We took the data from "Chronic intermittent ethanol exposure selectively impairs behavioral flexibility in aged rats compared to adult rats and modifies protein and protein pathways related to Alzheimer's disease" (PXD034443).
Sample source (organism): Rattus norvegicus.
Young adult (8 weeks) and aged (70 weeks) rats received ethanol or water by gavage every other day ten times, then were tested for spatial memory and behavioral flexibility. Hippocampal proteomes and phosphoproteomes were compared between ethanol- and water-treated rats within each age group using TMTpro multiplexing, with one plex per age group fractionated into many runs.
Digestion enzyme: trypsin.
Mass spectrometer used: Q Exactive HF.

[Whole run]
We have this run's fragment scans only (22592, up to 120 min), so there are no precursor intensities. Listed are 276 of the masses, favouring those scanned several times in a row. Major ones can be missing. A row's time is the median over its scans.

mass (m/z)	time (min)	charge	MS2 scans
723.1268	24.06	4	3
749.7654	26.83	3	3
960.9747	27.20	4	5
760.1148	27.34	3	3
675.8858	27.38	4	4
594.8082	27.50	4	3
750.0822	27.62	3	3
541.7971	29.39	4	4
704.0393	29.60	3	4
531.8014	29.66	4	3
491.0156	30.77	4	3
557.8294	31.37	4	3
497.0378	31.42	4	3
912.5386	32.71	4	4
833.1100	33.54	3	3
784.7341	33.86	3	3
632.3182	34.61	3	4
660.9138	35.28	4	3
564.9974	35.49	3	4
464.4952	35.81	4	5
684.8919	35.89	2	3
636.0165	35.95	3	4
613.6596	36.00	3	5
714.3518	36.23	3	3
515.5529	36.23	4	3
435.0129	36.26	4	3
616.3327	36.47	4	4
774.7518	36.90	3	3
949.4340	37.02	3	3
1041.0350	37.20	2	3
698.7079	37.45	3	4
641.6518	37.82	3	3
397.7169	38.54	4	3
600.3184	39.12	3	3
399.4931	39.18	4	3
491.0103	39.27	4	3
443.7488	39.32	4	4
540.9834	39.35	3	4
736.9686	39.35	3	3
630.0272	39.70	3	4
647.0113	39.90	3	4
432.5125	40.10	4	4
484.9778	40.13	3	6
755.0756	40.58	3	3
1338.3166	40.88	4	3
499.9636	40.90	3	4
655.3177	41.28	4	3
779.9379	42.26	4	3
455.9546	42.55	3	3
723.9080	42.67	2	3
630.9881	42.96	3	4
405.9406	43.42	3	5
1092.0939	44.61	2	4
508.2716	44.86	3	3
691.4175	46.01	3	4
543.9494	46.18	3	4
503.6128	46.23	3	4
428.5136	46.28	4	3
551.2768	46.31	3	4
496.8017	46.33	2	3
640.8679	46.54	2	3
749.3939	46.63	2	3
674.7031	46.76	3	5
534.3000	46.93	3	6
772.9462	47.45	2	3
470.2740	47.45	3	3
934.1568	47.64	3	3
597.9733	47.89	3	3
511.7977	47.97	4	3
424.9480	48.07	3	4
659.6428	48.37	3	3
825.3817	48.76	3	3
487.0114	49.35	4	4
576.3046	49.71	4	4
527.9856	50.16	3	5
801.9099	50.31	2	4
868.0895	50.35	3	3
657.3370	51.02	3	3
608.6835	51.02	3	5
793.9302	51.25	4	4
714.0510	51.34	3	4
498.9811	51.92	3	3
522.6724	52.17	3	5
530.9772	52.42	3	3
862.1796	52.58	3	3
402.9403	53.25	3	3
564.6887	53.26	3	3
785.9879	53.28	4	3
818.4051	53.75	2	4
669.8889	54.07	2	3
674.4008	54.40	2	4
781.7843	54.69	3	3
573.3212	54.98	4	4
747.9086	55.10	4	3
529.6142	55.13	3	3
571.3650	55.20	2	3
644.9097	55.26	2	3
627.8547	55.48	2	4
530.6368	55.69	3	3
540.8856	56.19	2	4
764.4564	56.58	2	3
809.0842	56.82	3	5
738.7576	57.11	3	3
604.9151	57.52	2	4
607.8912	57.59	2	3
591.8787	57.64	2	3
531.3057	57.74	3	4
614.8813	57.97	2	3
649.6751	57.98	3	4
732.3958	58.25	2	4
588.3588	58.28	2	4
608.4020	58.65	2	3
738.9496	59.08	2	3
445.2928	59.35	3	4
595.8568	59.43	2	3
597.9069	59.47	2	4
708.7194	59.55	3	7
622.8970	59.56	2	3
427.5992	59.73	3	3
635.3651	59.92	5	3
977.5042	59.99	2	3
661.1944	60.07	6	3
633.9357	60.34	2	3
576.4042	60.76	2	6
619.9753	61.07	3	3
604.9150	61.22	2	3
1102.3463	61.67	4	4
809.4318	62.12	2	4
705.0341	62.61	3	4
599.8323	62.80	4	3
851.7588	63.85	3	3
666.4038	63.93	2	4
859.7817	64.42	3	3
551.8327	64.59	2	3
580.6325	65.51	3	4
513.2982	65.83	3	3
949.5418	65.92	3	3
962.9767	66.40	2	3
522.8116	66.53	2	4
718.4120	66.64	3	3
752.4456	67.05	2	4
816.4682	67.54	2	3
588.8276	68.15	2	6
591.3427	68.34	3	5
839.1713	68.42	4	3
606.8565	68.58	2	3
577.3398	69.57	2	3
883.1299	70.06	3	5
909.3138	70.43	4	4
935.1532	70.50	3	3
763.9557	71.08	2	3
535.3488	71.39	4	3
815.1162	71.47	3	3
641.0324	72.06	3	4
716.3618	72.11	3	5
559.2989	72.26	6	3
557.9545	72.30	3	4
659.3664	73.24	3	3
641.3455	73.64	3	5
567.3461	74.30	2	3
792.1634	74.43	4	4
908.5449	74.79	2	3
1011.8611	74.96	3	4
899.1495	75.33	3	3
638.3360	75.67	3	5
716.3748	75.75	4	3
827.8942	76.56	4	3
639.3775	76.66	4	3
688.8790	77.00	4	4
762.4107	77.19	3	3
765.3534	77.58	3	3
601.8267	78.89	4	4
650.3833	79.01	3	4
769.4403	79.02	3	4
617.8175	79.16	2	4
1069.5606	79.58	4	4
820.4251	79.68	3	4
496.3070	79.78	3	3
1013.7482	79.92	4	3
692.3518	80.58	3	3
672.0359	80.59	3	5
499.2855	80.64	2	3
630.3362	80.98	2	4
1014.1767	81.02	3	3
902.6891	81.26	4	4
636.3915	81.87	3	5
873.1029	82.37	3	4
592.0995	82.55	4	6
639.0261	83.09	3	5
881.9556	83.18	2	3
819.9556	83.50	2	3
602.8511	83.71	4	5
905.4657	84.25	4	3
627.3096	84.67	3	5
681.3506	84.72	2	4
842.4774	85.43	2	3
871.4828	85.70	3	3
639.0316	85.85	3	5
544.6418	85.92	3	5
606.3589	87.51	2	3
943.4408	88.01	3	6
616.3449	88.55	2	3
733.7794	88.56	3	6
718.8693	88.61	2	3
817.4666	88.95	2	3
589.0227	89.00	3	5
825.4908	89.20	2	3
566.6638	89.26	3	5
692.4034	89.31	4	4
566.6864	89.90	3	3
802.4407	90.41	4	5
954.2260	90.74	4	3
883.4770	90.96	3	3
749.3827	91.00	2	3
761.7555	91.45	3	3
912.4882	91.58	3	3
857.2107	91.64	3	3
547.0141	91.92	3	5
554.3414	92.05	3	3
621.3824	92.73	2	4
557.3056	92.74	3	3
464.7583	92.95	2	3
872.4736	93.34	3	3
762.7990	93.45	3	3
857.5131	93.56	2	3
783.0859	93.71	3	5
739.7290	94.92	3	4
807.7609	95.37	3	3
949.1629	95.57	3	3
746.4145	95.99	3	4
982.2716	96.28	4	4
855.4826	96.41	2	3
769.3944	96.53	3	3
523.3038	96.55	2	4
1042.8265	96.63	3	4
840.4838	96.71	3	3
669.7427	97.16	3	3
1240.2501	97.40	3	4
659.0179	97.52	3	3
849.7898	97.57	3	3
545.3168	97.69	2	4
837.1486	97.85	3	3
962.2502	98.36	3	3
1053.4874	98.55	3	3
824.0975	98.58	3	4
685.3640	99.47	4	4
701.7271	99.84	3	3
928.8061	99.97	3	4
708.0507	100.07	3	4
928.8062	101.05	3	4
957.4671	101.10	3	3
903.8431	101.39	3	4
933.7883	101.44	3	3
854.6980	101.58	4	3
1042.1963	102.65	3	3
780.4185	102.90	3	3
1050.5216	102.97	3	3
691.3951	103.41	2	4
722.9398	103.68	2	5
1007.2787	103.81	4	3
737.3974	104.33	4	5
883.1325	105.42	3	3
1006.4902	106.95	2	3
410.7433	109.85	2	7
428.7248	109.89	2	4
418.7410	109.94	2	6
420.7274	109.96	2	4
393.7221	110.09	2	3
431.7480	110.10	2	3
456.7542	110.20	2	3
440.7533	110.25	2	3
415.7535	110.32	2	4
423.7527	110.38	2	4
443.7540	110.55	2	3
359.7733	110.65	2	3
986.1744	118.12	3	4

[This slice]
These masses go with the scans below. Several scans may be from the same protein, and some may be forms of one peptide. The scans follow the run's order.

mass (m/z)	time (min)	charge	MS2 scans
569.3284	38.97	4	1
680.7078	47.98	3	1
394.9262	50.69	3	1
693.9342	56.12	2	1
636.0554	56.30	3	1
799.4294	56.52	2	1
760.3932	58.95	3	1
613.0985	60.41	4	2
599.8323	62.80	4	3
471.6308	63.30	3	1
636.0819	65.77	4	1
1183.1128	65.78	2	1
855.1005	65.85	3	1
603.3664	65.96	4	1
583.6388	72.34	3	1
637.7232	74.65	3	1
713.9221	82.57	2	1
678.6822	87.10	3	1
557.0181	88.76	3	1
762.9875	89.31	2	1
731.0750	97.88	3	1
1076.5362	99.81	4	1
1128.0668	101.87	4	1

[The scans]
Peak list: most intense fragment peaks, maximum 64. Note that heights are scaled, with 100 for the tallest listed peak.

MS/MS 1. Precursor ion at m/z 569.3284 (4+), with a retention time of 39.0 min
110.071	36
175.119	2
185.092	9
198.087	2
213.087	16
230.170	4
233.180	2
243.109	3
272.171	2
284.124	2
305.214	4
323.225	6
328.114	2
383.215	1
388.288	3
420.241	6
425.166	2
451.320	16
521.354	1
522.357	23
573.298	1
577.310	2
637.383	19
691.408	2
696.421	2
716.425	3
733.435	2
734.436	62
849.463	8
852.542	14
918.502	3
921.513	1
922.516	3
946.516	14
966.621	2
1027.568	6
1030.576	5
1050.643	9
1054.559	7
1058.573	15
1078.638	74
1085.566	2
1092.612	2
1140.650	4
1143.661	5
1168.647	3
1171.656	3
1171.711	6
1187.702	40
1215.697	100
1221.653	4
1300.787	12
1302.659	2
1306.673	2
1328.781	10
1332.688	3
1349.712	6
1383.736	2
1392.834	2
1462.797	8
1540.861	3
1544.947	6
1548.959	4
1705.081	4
Peak annotations:
b5 1215.70
b4 1078.64
y4 734.44
a5 1187.70
imm H 110.07
y2 522.36
y3 637.38
int. PD 213.09
y1 451.32
b2 852.54
y6 946.52
a6 1300.79
b6 1328.78
int. PD-CO 185.09
a4 1050.64
y5 849.46
b1 420.24
tag ion 305.21
b8 1540.86
y4-H2O 716.43
int. PDA 284.12
int. DPD 328.11
int. PDPD 425.17
Proposed sequence: (tmtpro)-DK(tmtpro)PEHIPDPDAK(tmtpro), confident
Protein: Calreticulin (Calr, P18418)

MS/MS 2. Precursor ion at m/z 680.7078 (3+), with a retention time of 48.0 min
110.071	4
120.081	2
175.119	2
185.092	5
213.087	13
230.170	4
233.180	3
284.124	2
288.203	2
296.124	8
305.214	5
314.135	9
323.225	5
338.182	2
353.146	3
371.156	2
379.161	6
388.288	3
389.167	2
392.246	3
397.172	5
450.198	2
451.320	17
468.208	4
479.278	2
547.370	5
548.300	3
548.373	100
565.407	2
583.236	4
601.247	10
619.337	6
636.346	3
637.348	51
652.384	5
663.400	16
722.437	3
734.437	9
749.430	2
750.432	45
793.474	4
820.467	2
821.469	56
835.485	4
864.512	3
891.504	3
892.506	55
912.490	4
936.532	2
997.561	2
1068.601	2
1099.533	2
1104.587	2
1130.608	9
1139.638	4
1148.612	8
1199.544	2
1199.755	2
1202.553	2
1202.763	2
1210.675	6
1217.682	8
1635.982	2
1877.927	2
Peak annotations:
y2 548.37
b6 821.47
b7 892.51
b4 637.35
b5 750.43
y1 451.32
y3 663.40
int. PD 213.09
int. PDTTAD 601.25
y8-H2O 1130.61
y4 734.44
int. PDT 314.14
int. PDT-H2O 296.12
y8 1148.61
b4-H2O 619.34
int. PD-CO 185.09
tag ion 305.21
y5 835.49
a6 793.47
a5 722.44
b3-H2O 548.30
a7 864.51
b1 392.25
y6 936.53
b9 1104.59
int. APD 284.12
int. DTTA 389.17
b2 479.28
Proposed sequence: (tmtpro)-SSSALAAPDTTADPK(tmtpro), confident
Protein: AT-rich interaction domain 1B (Arid1b, A0ABK0M6J6)

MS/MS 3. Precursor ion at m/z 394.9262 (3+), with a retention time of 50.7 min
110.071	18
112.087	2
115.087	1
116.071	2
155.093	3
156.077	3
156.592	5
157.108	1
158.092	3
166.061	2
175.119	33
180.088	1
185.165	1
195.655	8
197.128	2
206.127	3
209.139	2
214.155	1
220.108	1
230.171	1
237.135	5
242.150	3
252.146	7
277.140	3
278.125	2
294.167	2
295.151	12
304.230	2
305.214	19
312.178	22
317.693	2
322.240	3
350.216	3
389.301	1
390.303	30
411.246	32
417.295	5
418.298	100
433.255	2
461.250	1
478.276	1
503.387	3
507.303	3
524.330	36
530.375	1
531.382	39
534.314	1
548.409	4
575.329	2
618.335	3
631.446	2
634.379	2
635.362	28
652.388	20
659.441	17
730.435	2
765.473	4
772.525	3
Peak annotations:
b1 418.30
b2 531.38
y4 524.33
y1 175.12
y3 411.25
a1 390.30
y5-NH3 635.36
y2 312.18
y5 652.39
tag ion 305.21
imm H 110.07
b3 659.44
y2-NH3 295.15
y2²⁺ 156.59
int. VH 237.14
y6 765.47
y1-NH3 158.09
a2 503.39
y4-NH3 507.30
b4 772.53
int. IQ 242.15
y3²⁺ 206.13
int. LVH 350.22
y2-H2O 294.17
a3 631.45
imm R-NH3 112.09
int. VH-CO 209.14
y1-H2O 157.11
int. IQ-CO 214.16
int. QLVH 478.28
Proposed sequence: (tmtpro)-IIQLVHR, confident
Protein: Diphosphomevalonate decarboxylase (Mvd, Q62967)

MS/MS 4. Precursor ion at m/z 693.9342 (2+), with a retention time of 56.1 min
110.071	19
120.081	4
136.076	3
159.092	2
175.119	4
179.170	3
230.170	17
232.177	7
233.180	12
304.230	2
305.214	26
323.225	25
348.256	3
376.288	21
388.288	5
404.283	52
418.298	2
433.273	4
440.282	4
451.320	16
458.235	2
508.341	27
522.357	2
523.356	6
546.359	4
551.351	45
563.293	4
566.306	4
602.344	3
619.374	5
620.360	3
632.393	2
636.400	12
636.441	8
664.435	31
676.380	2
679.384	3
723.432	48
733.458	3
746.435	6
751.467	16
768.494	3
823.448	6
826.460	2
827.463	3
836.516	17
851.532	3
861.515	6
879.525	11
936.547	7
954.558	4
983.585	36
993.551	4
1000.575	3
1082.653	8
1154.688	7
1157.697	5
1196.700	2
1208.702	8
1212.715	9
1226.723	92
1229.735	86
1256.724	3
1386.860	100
Peak annotations:
parent 1386.86
b1 404.28
y4 723.43
b2 551.35
y6 983.59
b3 664.44
y2 508.34
tag ion 305.21
a1 376.29
y5 836.52
b4 751.47
y1 451.32
y3 636.40
b5 879.53
a3 636.44
b6 936.55
b5-H2O 861.52
a2 523.36
y3-NH3 619.37
imm F 120.08
b4-H2O 733.46
a5 851.53
Proposed sequence: (tmtpro)-VFISQGK(tmtpro), confident
Protein: ATP-binding cassette, subfamily A (ABC1), member 8a (Abca8a, D3ZCF8)

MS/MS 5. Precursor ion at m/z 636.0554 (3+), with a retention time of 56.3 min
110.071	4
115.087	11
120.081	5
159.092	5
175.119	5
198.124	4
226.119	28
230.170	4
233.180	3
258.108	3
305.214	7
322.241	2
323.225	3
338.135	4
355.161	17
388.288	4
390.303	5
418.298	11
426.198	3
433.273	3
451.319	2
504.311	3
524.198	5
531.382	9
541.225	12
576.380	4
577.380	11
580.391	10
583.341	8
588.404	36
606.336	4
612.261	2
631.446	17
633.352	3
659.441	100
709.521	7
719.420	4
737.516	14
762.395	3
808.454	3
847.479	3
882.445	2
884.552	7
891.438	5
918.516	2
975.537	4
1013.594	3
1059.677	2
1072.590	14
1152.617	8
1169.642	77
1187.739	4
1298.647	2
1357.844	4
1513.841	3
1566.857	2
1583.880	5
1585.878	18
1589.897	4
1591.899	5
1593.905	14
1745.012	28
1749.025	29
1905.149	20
Peak annotations:
y11 1169.64
int. PGA 226.12
y10 1072.59
b1 737.52
y11-NH3 1152.62
tag ion 305.21
a1 709.52
imm F 120.08
y1 175.12
y9 975.54
b6 1187.74
b8 1357.84
y5 606.34
y6 719.42
y7 847.48
b5 1059.68
y8 918.52
Proposed sequence: (tmtpro)-K(tmtpro)PPGAQLGFNIR, confident
Protein: PDZ domain-containing protein 11 (Pdzd11, A6IQ85)

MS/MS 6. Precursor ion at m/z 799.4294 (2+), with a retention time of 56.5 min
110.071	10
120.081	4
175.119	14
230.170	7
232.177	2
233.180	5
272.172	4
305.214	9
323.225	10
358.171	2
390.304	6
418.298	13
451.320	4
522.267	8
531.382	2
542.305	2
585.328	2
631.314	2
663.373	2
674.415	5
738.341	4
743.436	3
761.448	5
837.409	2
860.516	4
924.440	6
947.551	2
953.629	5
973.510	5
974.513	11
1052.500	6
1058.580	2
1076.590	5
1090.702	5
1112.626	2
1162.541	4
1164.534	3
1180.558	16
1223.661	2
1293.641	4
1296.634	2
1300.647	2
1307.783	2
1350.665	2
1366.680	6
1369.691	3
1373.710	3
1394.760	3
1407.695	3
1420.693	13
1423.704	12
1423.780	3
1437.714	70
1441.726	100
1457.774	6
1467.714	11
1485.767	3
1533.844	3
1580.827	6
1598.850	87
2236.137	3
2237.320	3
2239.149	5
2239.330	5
Peak annotations:
y10 1180.56
y1 175.12
b1 418.30
tag ion 305.21
y4 522.27
y8 924.44
y9 1052.50
a1 390.30
b4 761.45
b7 1076.59
b3 674.42
y6 738.34
b5 860.52
imm F 120.08
y10-H2O 1162.54
b4-H2O 743.44
y7 837.41
b6 947.55
b8 1223.66
b7-H2O 1058.58
y3-NH3 358.17
Proposed sequence: (tmtpro)-IQQSVSEFAER, confident
Protein: Spectrin repeat containing nuclear envelope protein 1 (Syne1, A0ABK0LEP2)

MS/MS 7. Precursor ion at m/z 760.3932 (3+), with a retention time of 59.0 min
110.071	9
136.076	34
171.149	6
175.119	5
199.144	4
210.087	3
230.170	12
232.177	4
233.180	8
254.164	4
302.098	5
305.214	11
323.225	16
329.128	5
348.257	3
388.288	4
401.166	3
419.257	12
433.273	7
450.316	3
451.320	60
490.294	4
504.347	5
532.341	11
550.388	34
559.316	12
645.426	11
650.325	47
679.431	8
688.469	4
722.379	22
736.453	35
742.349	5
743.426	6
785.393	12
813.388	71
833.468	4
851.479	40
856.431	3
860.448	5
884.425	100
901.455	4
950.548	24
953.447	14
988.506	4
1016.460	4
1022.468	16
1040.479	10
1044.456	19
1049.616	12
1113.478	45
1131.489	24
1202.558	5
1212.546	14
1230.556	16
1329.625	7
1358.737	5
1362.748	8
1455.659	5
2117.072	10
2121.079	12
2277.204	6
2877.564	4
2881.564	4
Peak annotations:
b5 884.43
b4 813.39
y1 451.32
b3 650.33
b7-H2O 1113.48
y5 851.48
y4 736.45
y2 550.39
imm Y 136.08
y6 950.55
b7 1131.49
b6 1044.46
b8 1230.56
b8-H2O 1212.55
y7 1049.62
a4 785.39
tag ion 305.21
y3 679.43
b9 1329.63
b1 433.27
int. VV-CO 171.15
a8 1202.56
int. DGE 302.10
y5-H2O 833.47
a6 1016.46
b2 490.29
int. VV 199.14
int. VDGE 401.17
a5 856.43
Proposed sequence: (tmtpro)-QGC(cam)YAC(cam)SVVVDGEVK(tmtpro), confident
Protein: Phosphatidylinositol 3-kinase regulatory subunit alpha (Pik3r1, Q63787)

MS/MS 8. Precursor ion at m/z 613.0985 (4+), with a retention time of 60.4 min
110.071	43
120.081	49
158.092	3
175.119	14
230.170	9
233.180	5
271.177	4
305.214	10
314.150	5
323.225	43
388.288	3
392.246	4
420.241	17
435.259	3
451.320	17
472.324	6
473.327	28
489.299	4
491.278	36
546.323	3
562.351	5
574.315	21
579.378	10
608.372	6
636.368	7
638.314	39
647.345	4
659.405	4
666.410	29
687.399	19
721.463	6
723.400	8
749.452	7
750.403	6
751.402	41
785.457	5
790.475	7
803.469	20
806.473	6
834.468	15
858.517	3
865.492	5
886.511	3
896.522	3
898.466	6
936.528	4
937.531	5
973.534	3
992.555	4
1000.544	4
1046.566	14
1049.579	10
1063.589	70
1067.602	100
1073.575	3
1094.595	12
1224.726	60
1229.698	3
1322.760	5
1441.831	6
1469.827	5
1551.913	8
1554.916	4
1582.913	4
Peak annotations: none made
Proposed sequence: unassigned

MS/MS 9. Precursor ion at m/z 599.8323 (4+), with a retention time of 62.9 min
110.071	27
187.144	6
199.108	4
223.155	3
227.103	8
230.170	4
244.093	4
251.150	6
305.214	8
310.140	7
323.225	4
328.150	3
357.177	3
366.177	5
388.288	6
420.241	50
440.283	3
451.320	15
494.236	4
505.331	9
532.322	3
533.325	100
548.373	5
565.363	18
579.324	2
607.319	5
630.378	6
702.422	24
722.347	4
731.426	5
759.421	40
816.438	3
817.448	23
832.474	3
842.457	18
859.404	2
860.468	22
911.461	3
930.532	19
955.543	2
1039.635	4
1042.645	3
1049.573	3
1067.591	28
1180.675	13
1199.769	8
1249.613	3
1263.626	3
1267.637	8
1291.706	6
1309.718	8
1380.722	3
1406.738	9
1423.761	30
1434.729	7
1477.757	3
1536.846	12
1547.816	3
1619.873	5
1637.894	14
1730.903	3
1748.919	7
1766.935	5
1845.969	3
Peak annotations:
b2 533.33
b1 420.24
b4 759.42
y9 1423.76
y6 1067.59
imm H 110.07
y3 702.42
y4 817.45
b5 860.47
y5 930.53
b5-H2O 842.46
y2 565.36
y1 451.32
y11 1637.89
y7 1180.68
y10 1536.85
a2 505.33
y9-NH3 1406.74
int. PE 227.10
y8 1309.72
tag ion 305.21
int. PET-H2O 310.14
y12-H2O 1748.92
b3 630.38
int. LH 251.15
y8-H2O 1291.71
y11-H2O 1619.87
a4 731.43
y12 1766.94
int. HLD 366.18
int. NE 244.09
int. PE-CO 199.11
int. NELH 494.24
int. LNE 357.18
y13-H2O 1845.97
a5 832.47
int. PET 328.15
int. LH-CO 223.16
y6-H2O 1049.57
b6-H2O 955.54
Proposed sequence: (tmtpro)-DLPETLNELHLDHNK(tmtpro), confident
Protein: Biglycan (Bgn, P47853)

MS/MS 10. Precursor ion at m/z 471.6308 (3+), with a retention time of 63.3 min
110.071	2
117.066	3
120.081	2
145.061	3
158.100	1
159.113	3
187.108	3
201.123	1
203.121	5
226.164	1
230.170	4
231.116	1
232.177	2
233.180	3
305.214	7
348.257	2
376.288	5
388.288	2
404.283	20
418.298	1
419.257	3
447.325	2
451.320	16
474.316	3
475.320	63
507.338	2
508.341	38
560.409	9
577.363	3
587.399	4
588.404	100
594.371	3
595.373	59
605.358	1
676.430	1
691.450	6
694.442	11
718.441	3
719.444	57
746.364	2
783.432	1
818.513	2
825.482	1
Peak annotations:
b3 588.40
b2 475.32
y3 595.37
b4 719.44
y2 508.34
b1 404.28
y1 451.32
y4 694.44
a3 560.41
tag ion 305.21
a4 691.45
int. MV-CO 203.12
a1 376.29
int. SG 145.06
int. VS 187.11
y3-H2O 577.36
int. SG-CO 117.07
int. VS-CO 159.11
b5 818.51
a2 447.33
y4-H2O 676.43
y5 825.48
y1²⁺ 226.16
int. MV 231.12
Proposed sequence: (tmtpro)-VAIMVSGK(tmtpro), confident
Protein: ATP-binding cassette, subfamily A (ABC1), member 8a (Abca8a, D3ZCF8)

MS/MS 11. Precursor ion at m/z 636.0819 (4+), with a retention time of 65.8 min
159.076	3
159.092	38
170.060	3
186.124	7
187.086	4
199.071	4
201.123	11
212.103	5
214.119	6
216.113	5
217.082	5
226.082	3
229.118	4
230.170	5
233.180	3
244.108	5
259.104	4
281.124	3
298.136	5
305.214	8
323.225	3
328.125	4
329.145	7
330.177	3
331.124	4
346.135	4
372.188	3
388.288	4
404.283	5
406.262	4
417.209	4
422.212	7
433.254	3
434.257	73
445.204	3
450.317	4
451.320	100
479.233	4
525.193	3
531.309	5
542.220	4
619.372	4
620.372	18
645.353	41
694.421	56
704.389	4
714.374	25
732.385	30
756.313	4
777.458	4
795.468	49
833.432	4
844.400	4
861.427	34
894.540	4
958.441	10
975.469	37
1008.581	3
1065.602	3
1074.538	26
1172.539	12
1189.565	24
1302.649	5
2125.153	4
Peak annotations:
y1 451.32
b1 434.26
y3 694.42
y4 795.47
b3 645.35
imm W 159.09
b6 975.47
b5 861.43
b4 732.39
b7 1074.54
b4-H2O 714.37
b8 1189.57
y2-NH3 620.37
b8-NH3 1172.54
int. IS 201.12
b6-NH3 958.44
tag ion 305.21
int. NVD 329.15
int. NV-CO 186.12
int. NV 214.12
int. GW-CO 216.11
b9 1302.65
int. PN 212.10
int. GW 244.11
b2 531.31
int. SE 217.08
a4 704.39
int. SE-H2O 199.07
a5 833.43
y5 894.54
a1 406.26
int. NSE 331.12
int. PNSEN 542.22
y4-H2O 777.46
int. SGGG 259.10
int. DI 229.12
b5-NH3 844.40
y8 1065.60
y7 1008.58
int. TG 159.08
Proposed sequence: (tmtpro)-EPNSENVDISSGGGVTGWK(tmtpro), confident
Protein: Ras-related protein Rab-10 (Rab10, P35281)

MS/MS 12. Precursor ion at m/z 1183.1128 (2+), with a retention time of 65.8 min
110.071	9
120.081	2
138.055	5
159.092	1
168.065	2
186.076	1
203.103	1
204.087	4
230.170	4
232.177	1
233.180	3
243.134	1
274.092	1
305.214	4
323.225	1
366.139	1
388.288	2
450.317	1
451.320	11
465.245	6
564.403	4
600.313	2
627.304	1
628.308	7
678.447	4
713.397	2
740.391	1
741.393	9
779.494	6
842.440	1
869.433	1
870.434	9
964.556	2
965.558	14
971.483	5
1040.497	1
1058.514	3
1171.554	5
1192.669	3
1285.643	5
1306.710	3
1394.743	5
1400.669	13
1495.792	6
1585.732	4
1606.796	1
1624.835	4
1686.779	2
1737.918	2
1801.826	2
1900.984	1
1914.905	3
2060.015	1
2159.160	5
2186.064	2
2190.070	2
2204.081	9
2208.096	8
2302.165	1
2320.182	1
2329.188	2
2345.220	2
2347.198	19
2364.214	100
Peak annotations:
y6 965.56
b9 1400.67
y1 451.32
b4 870.43
b3 741.39
b2 628.31
b1 465.25
y4 779.49
y11 1495.79
b5 971.48
y10 1394.74
b8 1285.64
y2 564.40
tag ion 305.21
y12 1624.84
y3 678.45
b6 1058.51
b14 1914.91
b13 1801.83
a3 713.40
a2 600.31
y13 1737.92
y14 1900.98
b6-H2O 1040.50
a4 842.44
Proposed sequence: (tmtpro)-C(cam)YIETSNLDGETNLK(tmtpro), confident
Protein: Phospholipid-transporting ATPase (Atp8a1, A6JDA0)

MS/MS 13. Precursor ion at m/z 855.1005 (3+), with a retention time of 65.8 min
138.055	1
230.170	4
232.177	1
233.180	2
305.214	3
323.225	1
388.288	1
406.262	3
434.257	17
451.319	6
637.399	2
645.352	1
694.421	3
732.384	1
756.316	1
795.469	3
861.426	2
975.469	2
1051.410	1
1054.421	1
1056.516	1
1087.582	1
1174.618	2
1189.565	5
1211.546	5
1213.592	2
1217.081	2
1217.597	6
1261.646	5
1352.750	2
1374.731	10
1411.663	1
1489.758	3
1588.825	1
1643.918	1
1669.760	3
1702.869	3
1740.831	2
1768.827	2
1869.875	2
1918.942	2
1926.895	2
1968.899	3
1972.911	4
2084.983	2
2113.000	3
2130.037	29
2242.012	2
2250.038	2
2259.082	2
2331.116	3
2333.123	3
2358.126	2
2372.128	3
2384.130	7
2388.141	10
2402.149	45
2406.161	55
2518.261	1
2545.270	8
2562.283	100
Peak annotations: none made
Proposed sequence: no reliable match

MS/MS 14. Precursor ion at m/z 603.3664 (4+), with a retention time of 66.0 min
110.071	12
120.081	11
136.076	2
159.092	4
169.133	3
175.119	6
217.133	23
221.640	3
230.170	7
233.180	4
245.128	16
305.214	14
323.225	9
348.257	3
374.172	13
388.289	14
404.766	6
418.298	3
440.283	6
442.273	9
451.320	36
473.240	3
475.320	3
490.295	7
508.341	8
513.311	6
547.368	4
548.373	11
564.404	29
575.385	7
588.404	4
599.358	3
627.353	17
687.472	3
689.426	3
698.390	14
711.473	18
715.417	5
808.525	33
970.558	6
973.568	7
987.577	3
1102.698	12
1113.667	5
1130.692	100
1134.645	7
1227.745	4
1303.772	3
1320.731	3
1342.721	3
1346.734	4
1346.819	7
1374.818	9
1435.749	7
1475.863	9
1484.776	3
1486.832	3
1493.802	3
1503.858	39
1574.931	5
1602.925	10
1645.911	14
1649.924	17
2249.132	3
Peak annotations:
b5 1130.69
b8 1503.86
y1 451.32
y4 808.53
y2 564.40
int. PF-CO 217.13
y3 711.47
b3 627.35
int. PF 245.13
tag ion 305.21
b4 698.39
int. PFE 374.17
imm H 110.07
a5 1102.70
imm F 120.08
b9 1602.93
b7 1374.82
a8 1475.86
b1 442.27
a7 1346.82
b2 513.31
y4²⁺ 404.77
b5-NH3 1113.67
a9 1574.93
b6 1227.75
b1²⁺ 221.64
b8-NH3 1486.83
int. PFEV 473.24
int. ANAK(tmtpro) 689.43
a3 599.36
Proposed sequence: (tmtpro)-HANAK(tmtpro)PFEVPFLK(tmtpro), confident
Protein: ADP-sugar pyrophosphatase (Nudt5, Q6AY63)

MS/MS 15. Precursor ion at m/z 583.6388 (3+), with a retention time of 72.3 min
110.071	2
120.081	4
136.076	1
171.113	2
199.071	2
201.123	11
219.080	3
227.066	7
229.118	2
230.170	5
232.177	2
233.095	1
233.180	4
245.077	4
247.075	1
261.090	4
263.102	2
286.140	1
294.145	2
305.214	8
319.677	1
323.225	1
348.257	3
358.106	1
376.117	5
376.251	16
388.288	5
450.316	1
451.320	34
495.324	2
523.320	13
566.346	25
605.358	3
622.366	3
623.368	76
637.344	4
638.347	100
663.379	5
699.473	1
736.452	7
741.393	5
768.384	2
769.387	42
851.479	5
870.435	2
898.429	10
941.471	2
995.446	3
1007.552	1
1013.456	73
Peak annotations:
b3 638.35
y3 623.37
b6 1013.46
b4 769.39
y1 451.32
y2 566.35
b1 376.25
b2 523.32
int. DL-CO 201.12
b5 898.43
tag ion 305.21
y4 736.45
int. ED-H2O 227.07
int. DME 376.12
y5 851.48
a4 741.39
int. ED 245.08
imm F 120.08
int. ME 261.09
y3-H2O 605.36
b6-H2O 995.45
a1 348.26
int. DM-CO 219.08
int. DL 229.12
a5 870.44
a2 495.32
int. FD 263.10
int. LG 171.11
int. DM 247.08
int. DLG 286.14
int. DME-H2O 358.11
int. ME-CO 233.10
Proposed sequence: (tmtpro)-AFDMEDLGDK(tmtpro), confident
Protein: CDGSH iron-sulfur domain-containing protein 1 (Cisd1, B0K020)

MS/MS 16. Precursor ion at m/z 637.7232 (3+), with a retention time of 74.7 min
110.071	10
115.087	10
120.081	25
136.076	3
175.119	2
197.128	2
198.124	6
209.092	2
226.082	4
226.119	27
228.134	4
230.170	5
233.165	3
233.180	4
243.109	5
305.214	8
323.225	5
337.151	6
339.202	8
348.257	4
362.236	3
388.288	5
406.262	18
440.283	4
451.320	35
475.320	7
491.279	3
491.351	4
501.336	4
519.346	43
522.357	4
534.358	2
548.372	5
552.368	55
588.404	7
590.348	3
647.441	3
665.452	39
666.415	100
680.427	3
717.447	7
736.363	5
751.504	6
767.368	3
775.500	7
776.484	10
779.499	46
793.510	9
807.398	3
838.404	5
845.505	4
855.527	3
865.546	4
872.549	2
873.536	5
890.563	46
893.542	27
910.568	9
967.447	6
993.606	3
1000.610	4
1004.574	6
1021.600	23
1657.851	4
Peak annotations:
b3 666.42
y2 552.37
y5 890.56
b4 779.50
b2 519.35
y3 665.45
y1 451.32
b5 893.54
int. QP 226.12
imm F 120.08
b6 1021.60
b1 406.26
y4-NH3 776.48
y4 793.51
tag ion 305.21
int. PQL 339.20
y4-H2O 775.50
a4 751.50
int. QP-CO 198.12
b6-NH3 1004.57
int. NQ 243.11
y5-NH3 873.54
int. IN 228.13
a2 491.35
b2-H2O 501.34
y6-H2O 1000.61
a5 865.55
y3-H2O 647.44
a6 993.61
y2-H2O 534.36
y5-H2O 872.55
Proposed sequence: (tmtpro)-TIFINQPQLTK(tmtpro), confident
Protein: Phospholipid-transporting ATPase (Atp8a1, A6JDA0)

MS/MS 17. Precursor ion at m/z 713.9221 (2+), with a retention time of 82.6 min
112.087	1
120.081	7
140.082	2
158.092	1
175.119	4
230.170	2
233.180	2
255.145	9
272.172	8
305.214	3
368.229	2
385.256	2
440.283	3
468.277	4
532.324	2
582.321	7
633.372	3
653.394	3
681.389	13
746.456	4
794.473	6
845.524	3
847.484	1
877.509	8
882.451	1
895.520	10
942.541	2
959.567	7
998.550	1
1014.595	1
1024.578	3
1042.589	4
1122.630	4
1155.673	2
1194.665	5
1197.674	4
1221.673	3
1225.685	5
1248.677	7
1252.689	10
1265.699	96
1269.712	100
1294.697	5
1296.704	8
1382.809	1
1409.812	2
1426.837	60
Peak annotations:
parent 1426.84
b3 681.39
b5 895.52
y2-NH3 255.15
b5-H2O 877.51
y2 272.17
y8 959.57
b2 582.32
imm F 120.08
b4 794.47
y6 746.46
b1 468.28
y1 175.12
b6 1042.59
b6-H2O 1024.58
y5 633.37
y7 845.52
a1 440.28
tag ion 305.21
a3 653.39
y8-NH3 942.54
y4 532.32
b7 1155.67
y3 385.26
y3-NH3 368.23
imm R-NH3 112.09
y1-NH3 158.09
a6 1014.60
Proposed sequence: (tmtpro)-YNVITFLPR, confident
Protein: Phospholipid-transporting ATPase (Atp8a1, A6JDA0)

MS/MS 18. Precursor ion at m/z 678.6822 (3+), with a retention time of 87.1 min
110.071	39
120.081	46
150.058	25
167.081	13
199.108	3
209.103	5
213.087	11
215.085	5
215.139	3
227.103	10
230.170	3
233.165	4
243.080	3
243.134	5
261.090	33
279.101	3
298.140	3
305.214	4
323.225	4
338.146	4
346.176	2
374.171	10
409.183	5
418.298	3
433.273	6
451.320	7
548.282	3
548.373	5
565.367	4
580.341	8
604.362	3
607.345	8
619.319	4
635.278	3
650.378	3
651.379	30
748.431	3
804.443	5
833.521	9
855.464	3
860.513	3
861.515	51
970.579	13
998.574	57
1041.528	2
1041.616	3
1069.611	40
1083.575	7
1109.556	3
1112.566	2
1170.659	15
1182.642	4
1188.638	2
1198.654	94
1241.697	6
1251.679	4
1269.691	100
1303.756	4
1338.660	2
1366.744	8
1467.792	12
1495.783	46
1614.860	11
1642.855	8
Peak annotations:
b9 1269.69
b8 1198.65
b6 998.57
b5 861.52
imm F 120.08
b11 1495.78
b7 1069.61
imm H 110.07
y2-H2O 261.09
b3 651.38
y1 150.06
a8 1170.66
a6 970.58
a11 1467.79
a12 1614.86
int. PE 227.10
y3-H2O 374.17
a5 833.52
b2 580.34
b12 1642.86
b10 1366.74
b1 433.27
a9 1241.70
int. HA 209.10
int. HAEA 409.18
int. IE 243.13
int. PIHAEA 619.32
int. HAE 338.15
tag ion 305.21
b9-H2O 1251.68
int. IE-CO 215.14
a7 1041.62
y2 279.10
b4 748.43
int. PE-CO 199.11
int. EAP 298.14
int. PIHAE 548.28
Proposed sequence: (tmtpro)-QFAPIHAEAPEFIEM, confident
Protein: ATP synthase F(1) complex catalytic subunit beta, mitochondrial (Atp5f1b, P10719)

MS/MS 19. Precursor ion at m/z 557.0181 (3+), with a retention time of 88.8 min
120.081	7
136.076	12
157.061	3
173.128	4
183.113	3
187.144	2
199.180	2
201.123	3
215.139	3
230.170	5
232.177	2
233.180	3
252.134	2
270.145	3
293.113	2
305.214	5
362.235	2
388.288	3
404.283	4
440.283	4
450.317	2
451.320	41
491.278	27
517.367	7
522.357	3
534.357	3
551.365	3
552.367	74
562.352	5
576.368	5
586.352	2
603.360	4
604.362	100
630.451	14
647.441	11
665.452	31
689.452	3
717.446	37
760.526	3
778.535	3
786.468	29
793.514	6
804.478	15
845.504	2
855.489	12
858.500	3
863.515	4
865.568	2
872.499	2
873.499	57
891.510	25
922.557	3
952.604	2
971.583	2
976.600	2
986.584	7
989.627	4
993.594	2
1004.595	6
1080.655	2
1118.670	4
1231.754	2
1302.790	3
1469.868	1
Peak annotations:
b3 604.36
y2 552.37
b6-H2O 873.50
y1 451.32
b4 717.45
y3 665.45
b5-H2O 786.47
b2 491.28
b6 891.51
b5 804.48
y3-H2O 647.44
b7-H2O 986.58
b7 1004.60
tag ion 305.21
a3 576.37
int. LS-CO 173.13
a6 863.52
int. LS-H2O 183.11
y4 778.54
int. LS 201.12
y4-H2O 760.53
y2-H2O 534.36
a4 689.45
int. LT 215.14
a7 976.60
b3-H2O 586.35
int. LT-CO 187.14
y5 865.57
b1 362.24
y6 952.60
Proposed sequence: (tmtpro)-GELLSSLLTK(tmtpro), confident
Protein: Spectrin repeat containing nuclear envelope protein 1 (Syne1, A0ABK0LEP2)

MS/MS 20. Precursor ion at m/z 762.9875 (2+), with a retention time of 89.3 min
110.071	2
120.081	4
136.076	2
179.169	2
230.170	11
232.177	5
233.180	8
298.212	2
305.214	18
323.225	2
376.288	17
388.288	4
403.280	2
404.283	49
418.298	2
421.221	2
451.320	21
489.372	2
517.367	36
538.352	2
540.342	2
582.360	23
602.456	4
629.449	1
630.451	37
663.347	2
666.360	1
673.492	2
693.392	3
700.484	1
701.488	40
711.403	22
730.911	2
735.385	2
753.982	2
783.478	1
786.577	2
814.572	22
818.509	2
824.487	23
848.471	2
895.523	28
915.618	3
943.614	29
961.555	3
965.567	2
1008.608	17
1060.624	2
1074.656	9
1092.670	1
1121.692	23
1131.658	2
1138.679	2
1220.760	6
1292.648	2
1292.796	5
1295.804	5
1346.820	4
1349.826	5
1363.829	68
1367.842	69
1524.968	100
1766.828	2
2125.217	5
Peak annotations:
parent 1524.97
b1 404.28
b4 701.49
b3 630.45
b2 517.37
b6 943.61
y5 895.52
y2 582.36
y4 824.49
y7 1121.69
b5 814.57
y3 711.40
y1 451.32
tag ion 305.21
y6 1008.61
a1 376.29
b7 1074.66
a3 602.46
y3-H2O 693.39
a6 915.62
a5 786.58
a2 489.37
a4 673.49
int. LLA 298.21
parent-H2O²⁺ 753.98
Proposed sequence: (tmtpro)-VLLALEMK(tmtpro), confident
Protein: ATP-binding cassette, subfamily A (ABC1), member 8a (Abca8a, D3ZCF8)

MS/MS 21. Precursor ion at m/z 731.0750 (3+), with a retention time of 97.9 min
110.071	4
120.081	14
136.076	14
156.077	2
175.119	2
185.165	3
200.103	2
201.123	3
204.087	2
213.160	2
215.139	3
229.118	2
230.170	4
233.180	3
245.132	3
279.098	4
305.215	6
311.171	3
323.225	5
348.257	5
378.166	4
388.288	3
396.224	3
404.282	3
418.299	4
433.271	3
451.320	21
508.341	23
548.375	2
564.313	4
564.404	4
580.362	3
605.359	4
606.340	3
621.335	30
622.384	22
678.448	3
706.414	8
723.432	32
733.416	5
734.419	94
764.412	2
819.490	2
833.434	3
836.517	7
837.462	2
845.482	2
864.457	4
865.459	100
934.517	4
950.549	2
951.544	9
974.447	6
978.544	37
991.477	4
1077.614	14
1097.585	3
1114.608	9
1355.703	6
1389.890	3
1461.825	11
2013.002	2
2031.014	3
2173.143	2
Peak annotations:
b6 865.46
b5 734.42
b7 978.54
y4 723.43
b4 621.34
y2 508.34
y3 622.38
y1 451.32
b8 1077.61
imm Y 136.08
y6 951.54
y7 1114.61
y5 836.52
tag ion 305.22
b10 1355.70
b3 564.31
y3-NH3 605.36
int. VYD 378.17
int. YD 279.10
y6-NH3 934.52
int. DI-CO 201.12
y7-NH3 1097.59
b2 433.27
int. IM 245.13
int. LV-CO 185.17
int. IT 215.14
int. LV 213.16
a6 837.46
y5-NH3 819.49
a7 950.55
int. DI 229.12
Proposed sequence: (tmtpro)-GAMGIMLVYDITNGK(tmtpro), confident
Protein: Ras-related protein Rab-10 (Rab10, P35281)

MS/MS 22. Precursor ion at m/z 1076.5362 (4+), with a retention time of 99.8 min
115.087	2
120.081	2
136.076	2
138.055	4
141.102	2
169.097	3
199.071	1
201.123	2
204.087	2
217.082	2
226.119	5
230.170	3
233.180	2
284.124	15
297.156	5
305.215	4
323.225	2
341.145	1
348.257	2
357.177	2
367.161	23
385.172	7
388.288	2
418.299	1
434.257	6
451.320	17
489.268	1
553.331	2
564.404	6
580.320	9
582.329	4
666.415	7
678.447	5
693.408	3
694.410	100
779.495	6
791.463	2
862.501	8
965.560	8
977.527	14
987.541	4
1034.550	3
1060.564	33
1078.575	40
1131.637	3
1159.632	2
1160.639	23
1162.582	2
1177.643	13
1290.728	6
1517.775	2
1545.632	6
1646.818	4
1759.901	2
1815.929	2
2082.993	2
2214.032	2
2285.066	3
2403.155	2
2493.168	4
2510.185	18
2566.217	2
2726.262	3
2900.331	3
Compared with scan 12, the neutral mass is about 1937.90 Da heavier. Shared peaks include that scan's y1, y2, y3, y4 and y6.
Peak annotations:
b3 694.41
b7 1078.58
b7-H2O 1060.56
y19 2510.19
y1 451.32
int. PAD 284.12
b6 977.53
b8 1177.64
y6 965.56
b5 862.50
int. PADT 385.17
a3 666.42
y4 779.50
y2 564.40
b1 434.26
b9 1290.73
y3 678.45
int. PQA 297.16
int. PQ 226.12
tag ion 305.22
y19-NH3 2493.17
y12 1646.82
y23 2900.33
int. PA 169.10
y17 2285.07
y21 2726.26
y13 1759.90
b4 791.46
b8-H2O 1159.63
y15 2082.99
y11 1517.78
imm F 120.08
imm Y 136.08
y16 2214.03
int. TV 201.12
int. PA-CO 141.10
int. DT 217.08
a2 553.33
int. DT-H2O 199.07
Proposed sequence: (tmtpro)-EFIPADTVLLSSSEPQAMC(cam)YIETSNLDGETNLK(tmtpro) with a sodium ion in place of a proton (+21.982 Da) (unlocalised), probable
Protein: Phospholipid-transporting ATPase (Atp8a1, A6JDA0)

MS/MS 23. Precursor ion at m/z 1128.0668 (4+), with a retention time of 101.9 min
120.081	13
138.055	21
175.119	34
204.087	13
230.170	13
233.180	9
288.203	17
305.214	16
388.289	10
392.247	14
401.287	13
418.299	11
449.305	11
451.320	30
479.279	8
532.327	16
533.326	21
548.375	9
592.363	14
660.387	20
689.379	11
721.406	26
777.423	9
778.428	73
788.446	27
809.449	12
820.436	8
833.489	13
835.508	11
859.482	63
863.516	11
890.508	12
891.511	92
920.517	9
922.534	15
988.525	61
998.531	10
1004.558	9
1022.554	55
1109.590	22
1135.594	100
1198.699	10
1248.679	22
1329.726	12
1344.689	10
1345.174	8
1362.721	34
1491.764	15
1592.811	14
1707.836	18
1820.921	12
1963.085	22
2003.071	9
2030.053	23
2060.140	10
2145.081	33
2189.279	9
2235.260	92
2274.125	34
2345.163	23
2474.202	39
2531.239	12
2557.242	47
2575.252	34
Peak annotations:
y9 1135.59
b6 891.51
b5 778.43
y7 859.48
y8 988.53
b7 1022.55
y1 175.12
y11 1362.72
y6 788.45
b4 721.41
y10 1248.68
b8 1109.59
y5 660.39
y14 1707.84
y2 288.20
y4 532.33
tag ion 305.21
y12 1491.76
b3 592.36
y13 1592.81
b1 392.25
y3 401.29
imm F 120.08
y15 1820.92
a6 863.52
b2 479.28
b20²⁺ 1345.17
Proposed sequence: (tmtpro)-SSLEGLMSGSEESK(tmtpro)DEAETILDTENLFEAQQMLLR, confident
Protein: Spectrin repeat containing nuclear envelope protein 1 (Syne1, A0ABK0LEP2)

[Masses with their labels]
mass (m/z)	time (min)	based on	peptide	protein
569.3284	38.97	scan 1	(tmtpro)-DK(tmtpro)PEHIPDPDAK(tmtpro)	Calr
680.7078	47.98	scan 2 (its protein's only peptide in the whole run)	(tmtpro)-SSSALAAPDTTADPK(tmtpro)	Arid1b (rests on one peptide)
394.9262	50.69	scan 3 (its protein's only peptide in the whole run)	(tmtpro)-IIQLVHR	Mvd (rests on one peptide)
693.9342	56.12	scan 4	(tmtpro)-VFISQGK(tmtpro)	Abca8a
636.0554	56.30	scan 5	(tmtpro)-K(tmtpro)PPGAQLGFNIR	Pdzd11
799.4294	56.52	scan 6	(tmtpro)-IQQSVSEFAER	Syne1
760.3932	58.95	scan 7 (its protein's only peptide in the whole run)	(tmtpro)-QGC(cam)YAC(cam)SVVVDGEVK(tmtpro)	Pik3r1 (rests on one peptide)
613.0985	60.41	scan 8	not assigned	-
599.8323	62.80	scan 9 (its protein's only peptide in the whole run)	(tmtpro)-DLPETLNELHLDHNK(tmtpro)	Bgn (rests on one peptide)
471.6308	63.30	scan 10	(tmtpro)-VAIMVSGK(tmtpro)	Abca8a
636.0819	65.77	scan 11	(tmtpro)-EPNSENVDISSGGGVTGWK(tmtpro)	Rab10
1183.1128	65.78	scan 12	(tmtpro)-C(cam)YIETSNLDGETNLK(tmtpro)	Atp8a1
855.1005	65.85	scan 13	not assigned	-
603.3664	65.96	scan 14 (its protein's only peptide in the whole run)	(tmtpro)-HANAK(tmtpro)PFEVPFLK(tmtpro)	Nudt5 (rests on one peptide)
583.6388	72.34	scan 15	(tmtpro)-AFDMEDLGDK(tmtpro)	Cisd1
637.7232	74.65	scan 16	(tmtpro)-TIFINQPQLTK(tmtpro)	Atp8a1
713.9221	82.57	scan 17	(tmtpro)-YNVITFLPR	Atp8a1
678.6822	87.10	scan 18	(tmtpro)-QFAPIHAEAPEFIEM	Atp5f1b
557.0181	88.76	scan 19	(tmtpro)-GELLSSLLTK(tmtpro)	Syne1
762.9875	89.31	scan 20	(tmtpro)-VLLALEMK(tmtpro)	Abca8a
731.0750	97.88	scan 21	(tmtpro)-GAMGIMLVYDITNGK(tmtpro)	Rab10
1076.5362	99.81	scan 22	(tmtpro)-EFIPADTVLLSSSEPQAMC(cam)YIETSNLDGETNLK(tmtpro) plus a sodium ion in place of a proton (+21.982 Da), site not determined	Atp8a1
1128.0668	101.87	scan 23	(tmtpro)-SSLEGLMSGSEESK(tmtpro)DEAETILDTENLFEAQQMLLR	Syne1

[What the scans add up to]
- Scans 4, 10 and 20: 3 peptides of ATP-binding cassette, subfamily A (ABC1), member 8a (Abca8a, D3ZCF8). These scans cover residues 604-611, 690-696 and 1491-1498 of its 1624 residues.
- Scans 6, 19 and 23: 3 peptides of Spectrin repeat containing nuclear envelope protein 1 (Syne1, A0ABK0LEP2). These scans cover residues 1233-1267, 1552-1562 and 3116-3125 of its 8820 residues.
- Scans 11 and 21: 2 peptides of Ras-related protein Rab-10 (Rab10, P35281). These scans cover residues 81-95 and 178-196 of its 200 residues.
- Scans 12, 16, 17 and 22: 4 peptides of Phospholipid-transporting ATPase (Atp8a1, A6JDA0). These scans cover residues 38-48, 59-67 and 163-195 of its 1088 residues.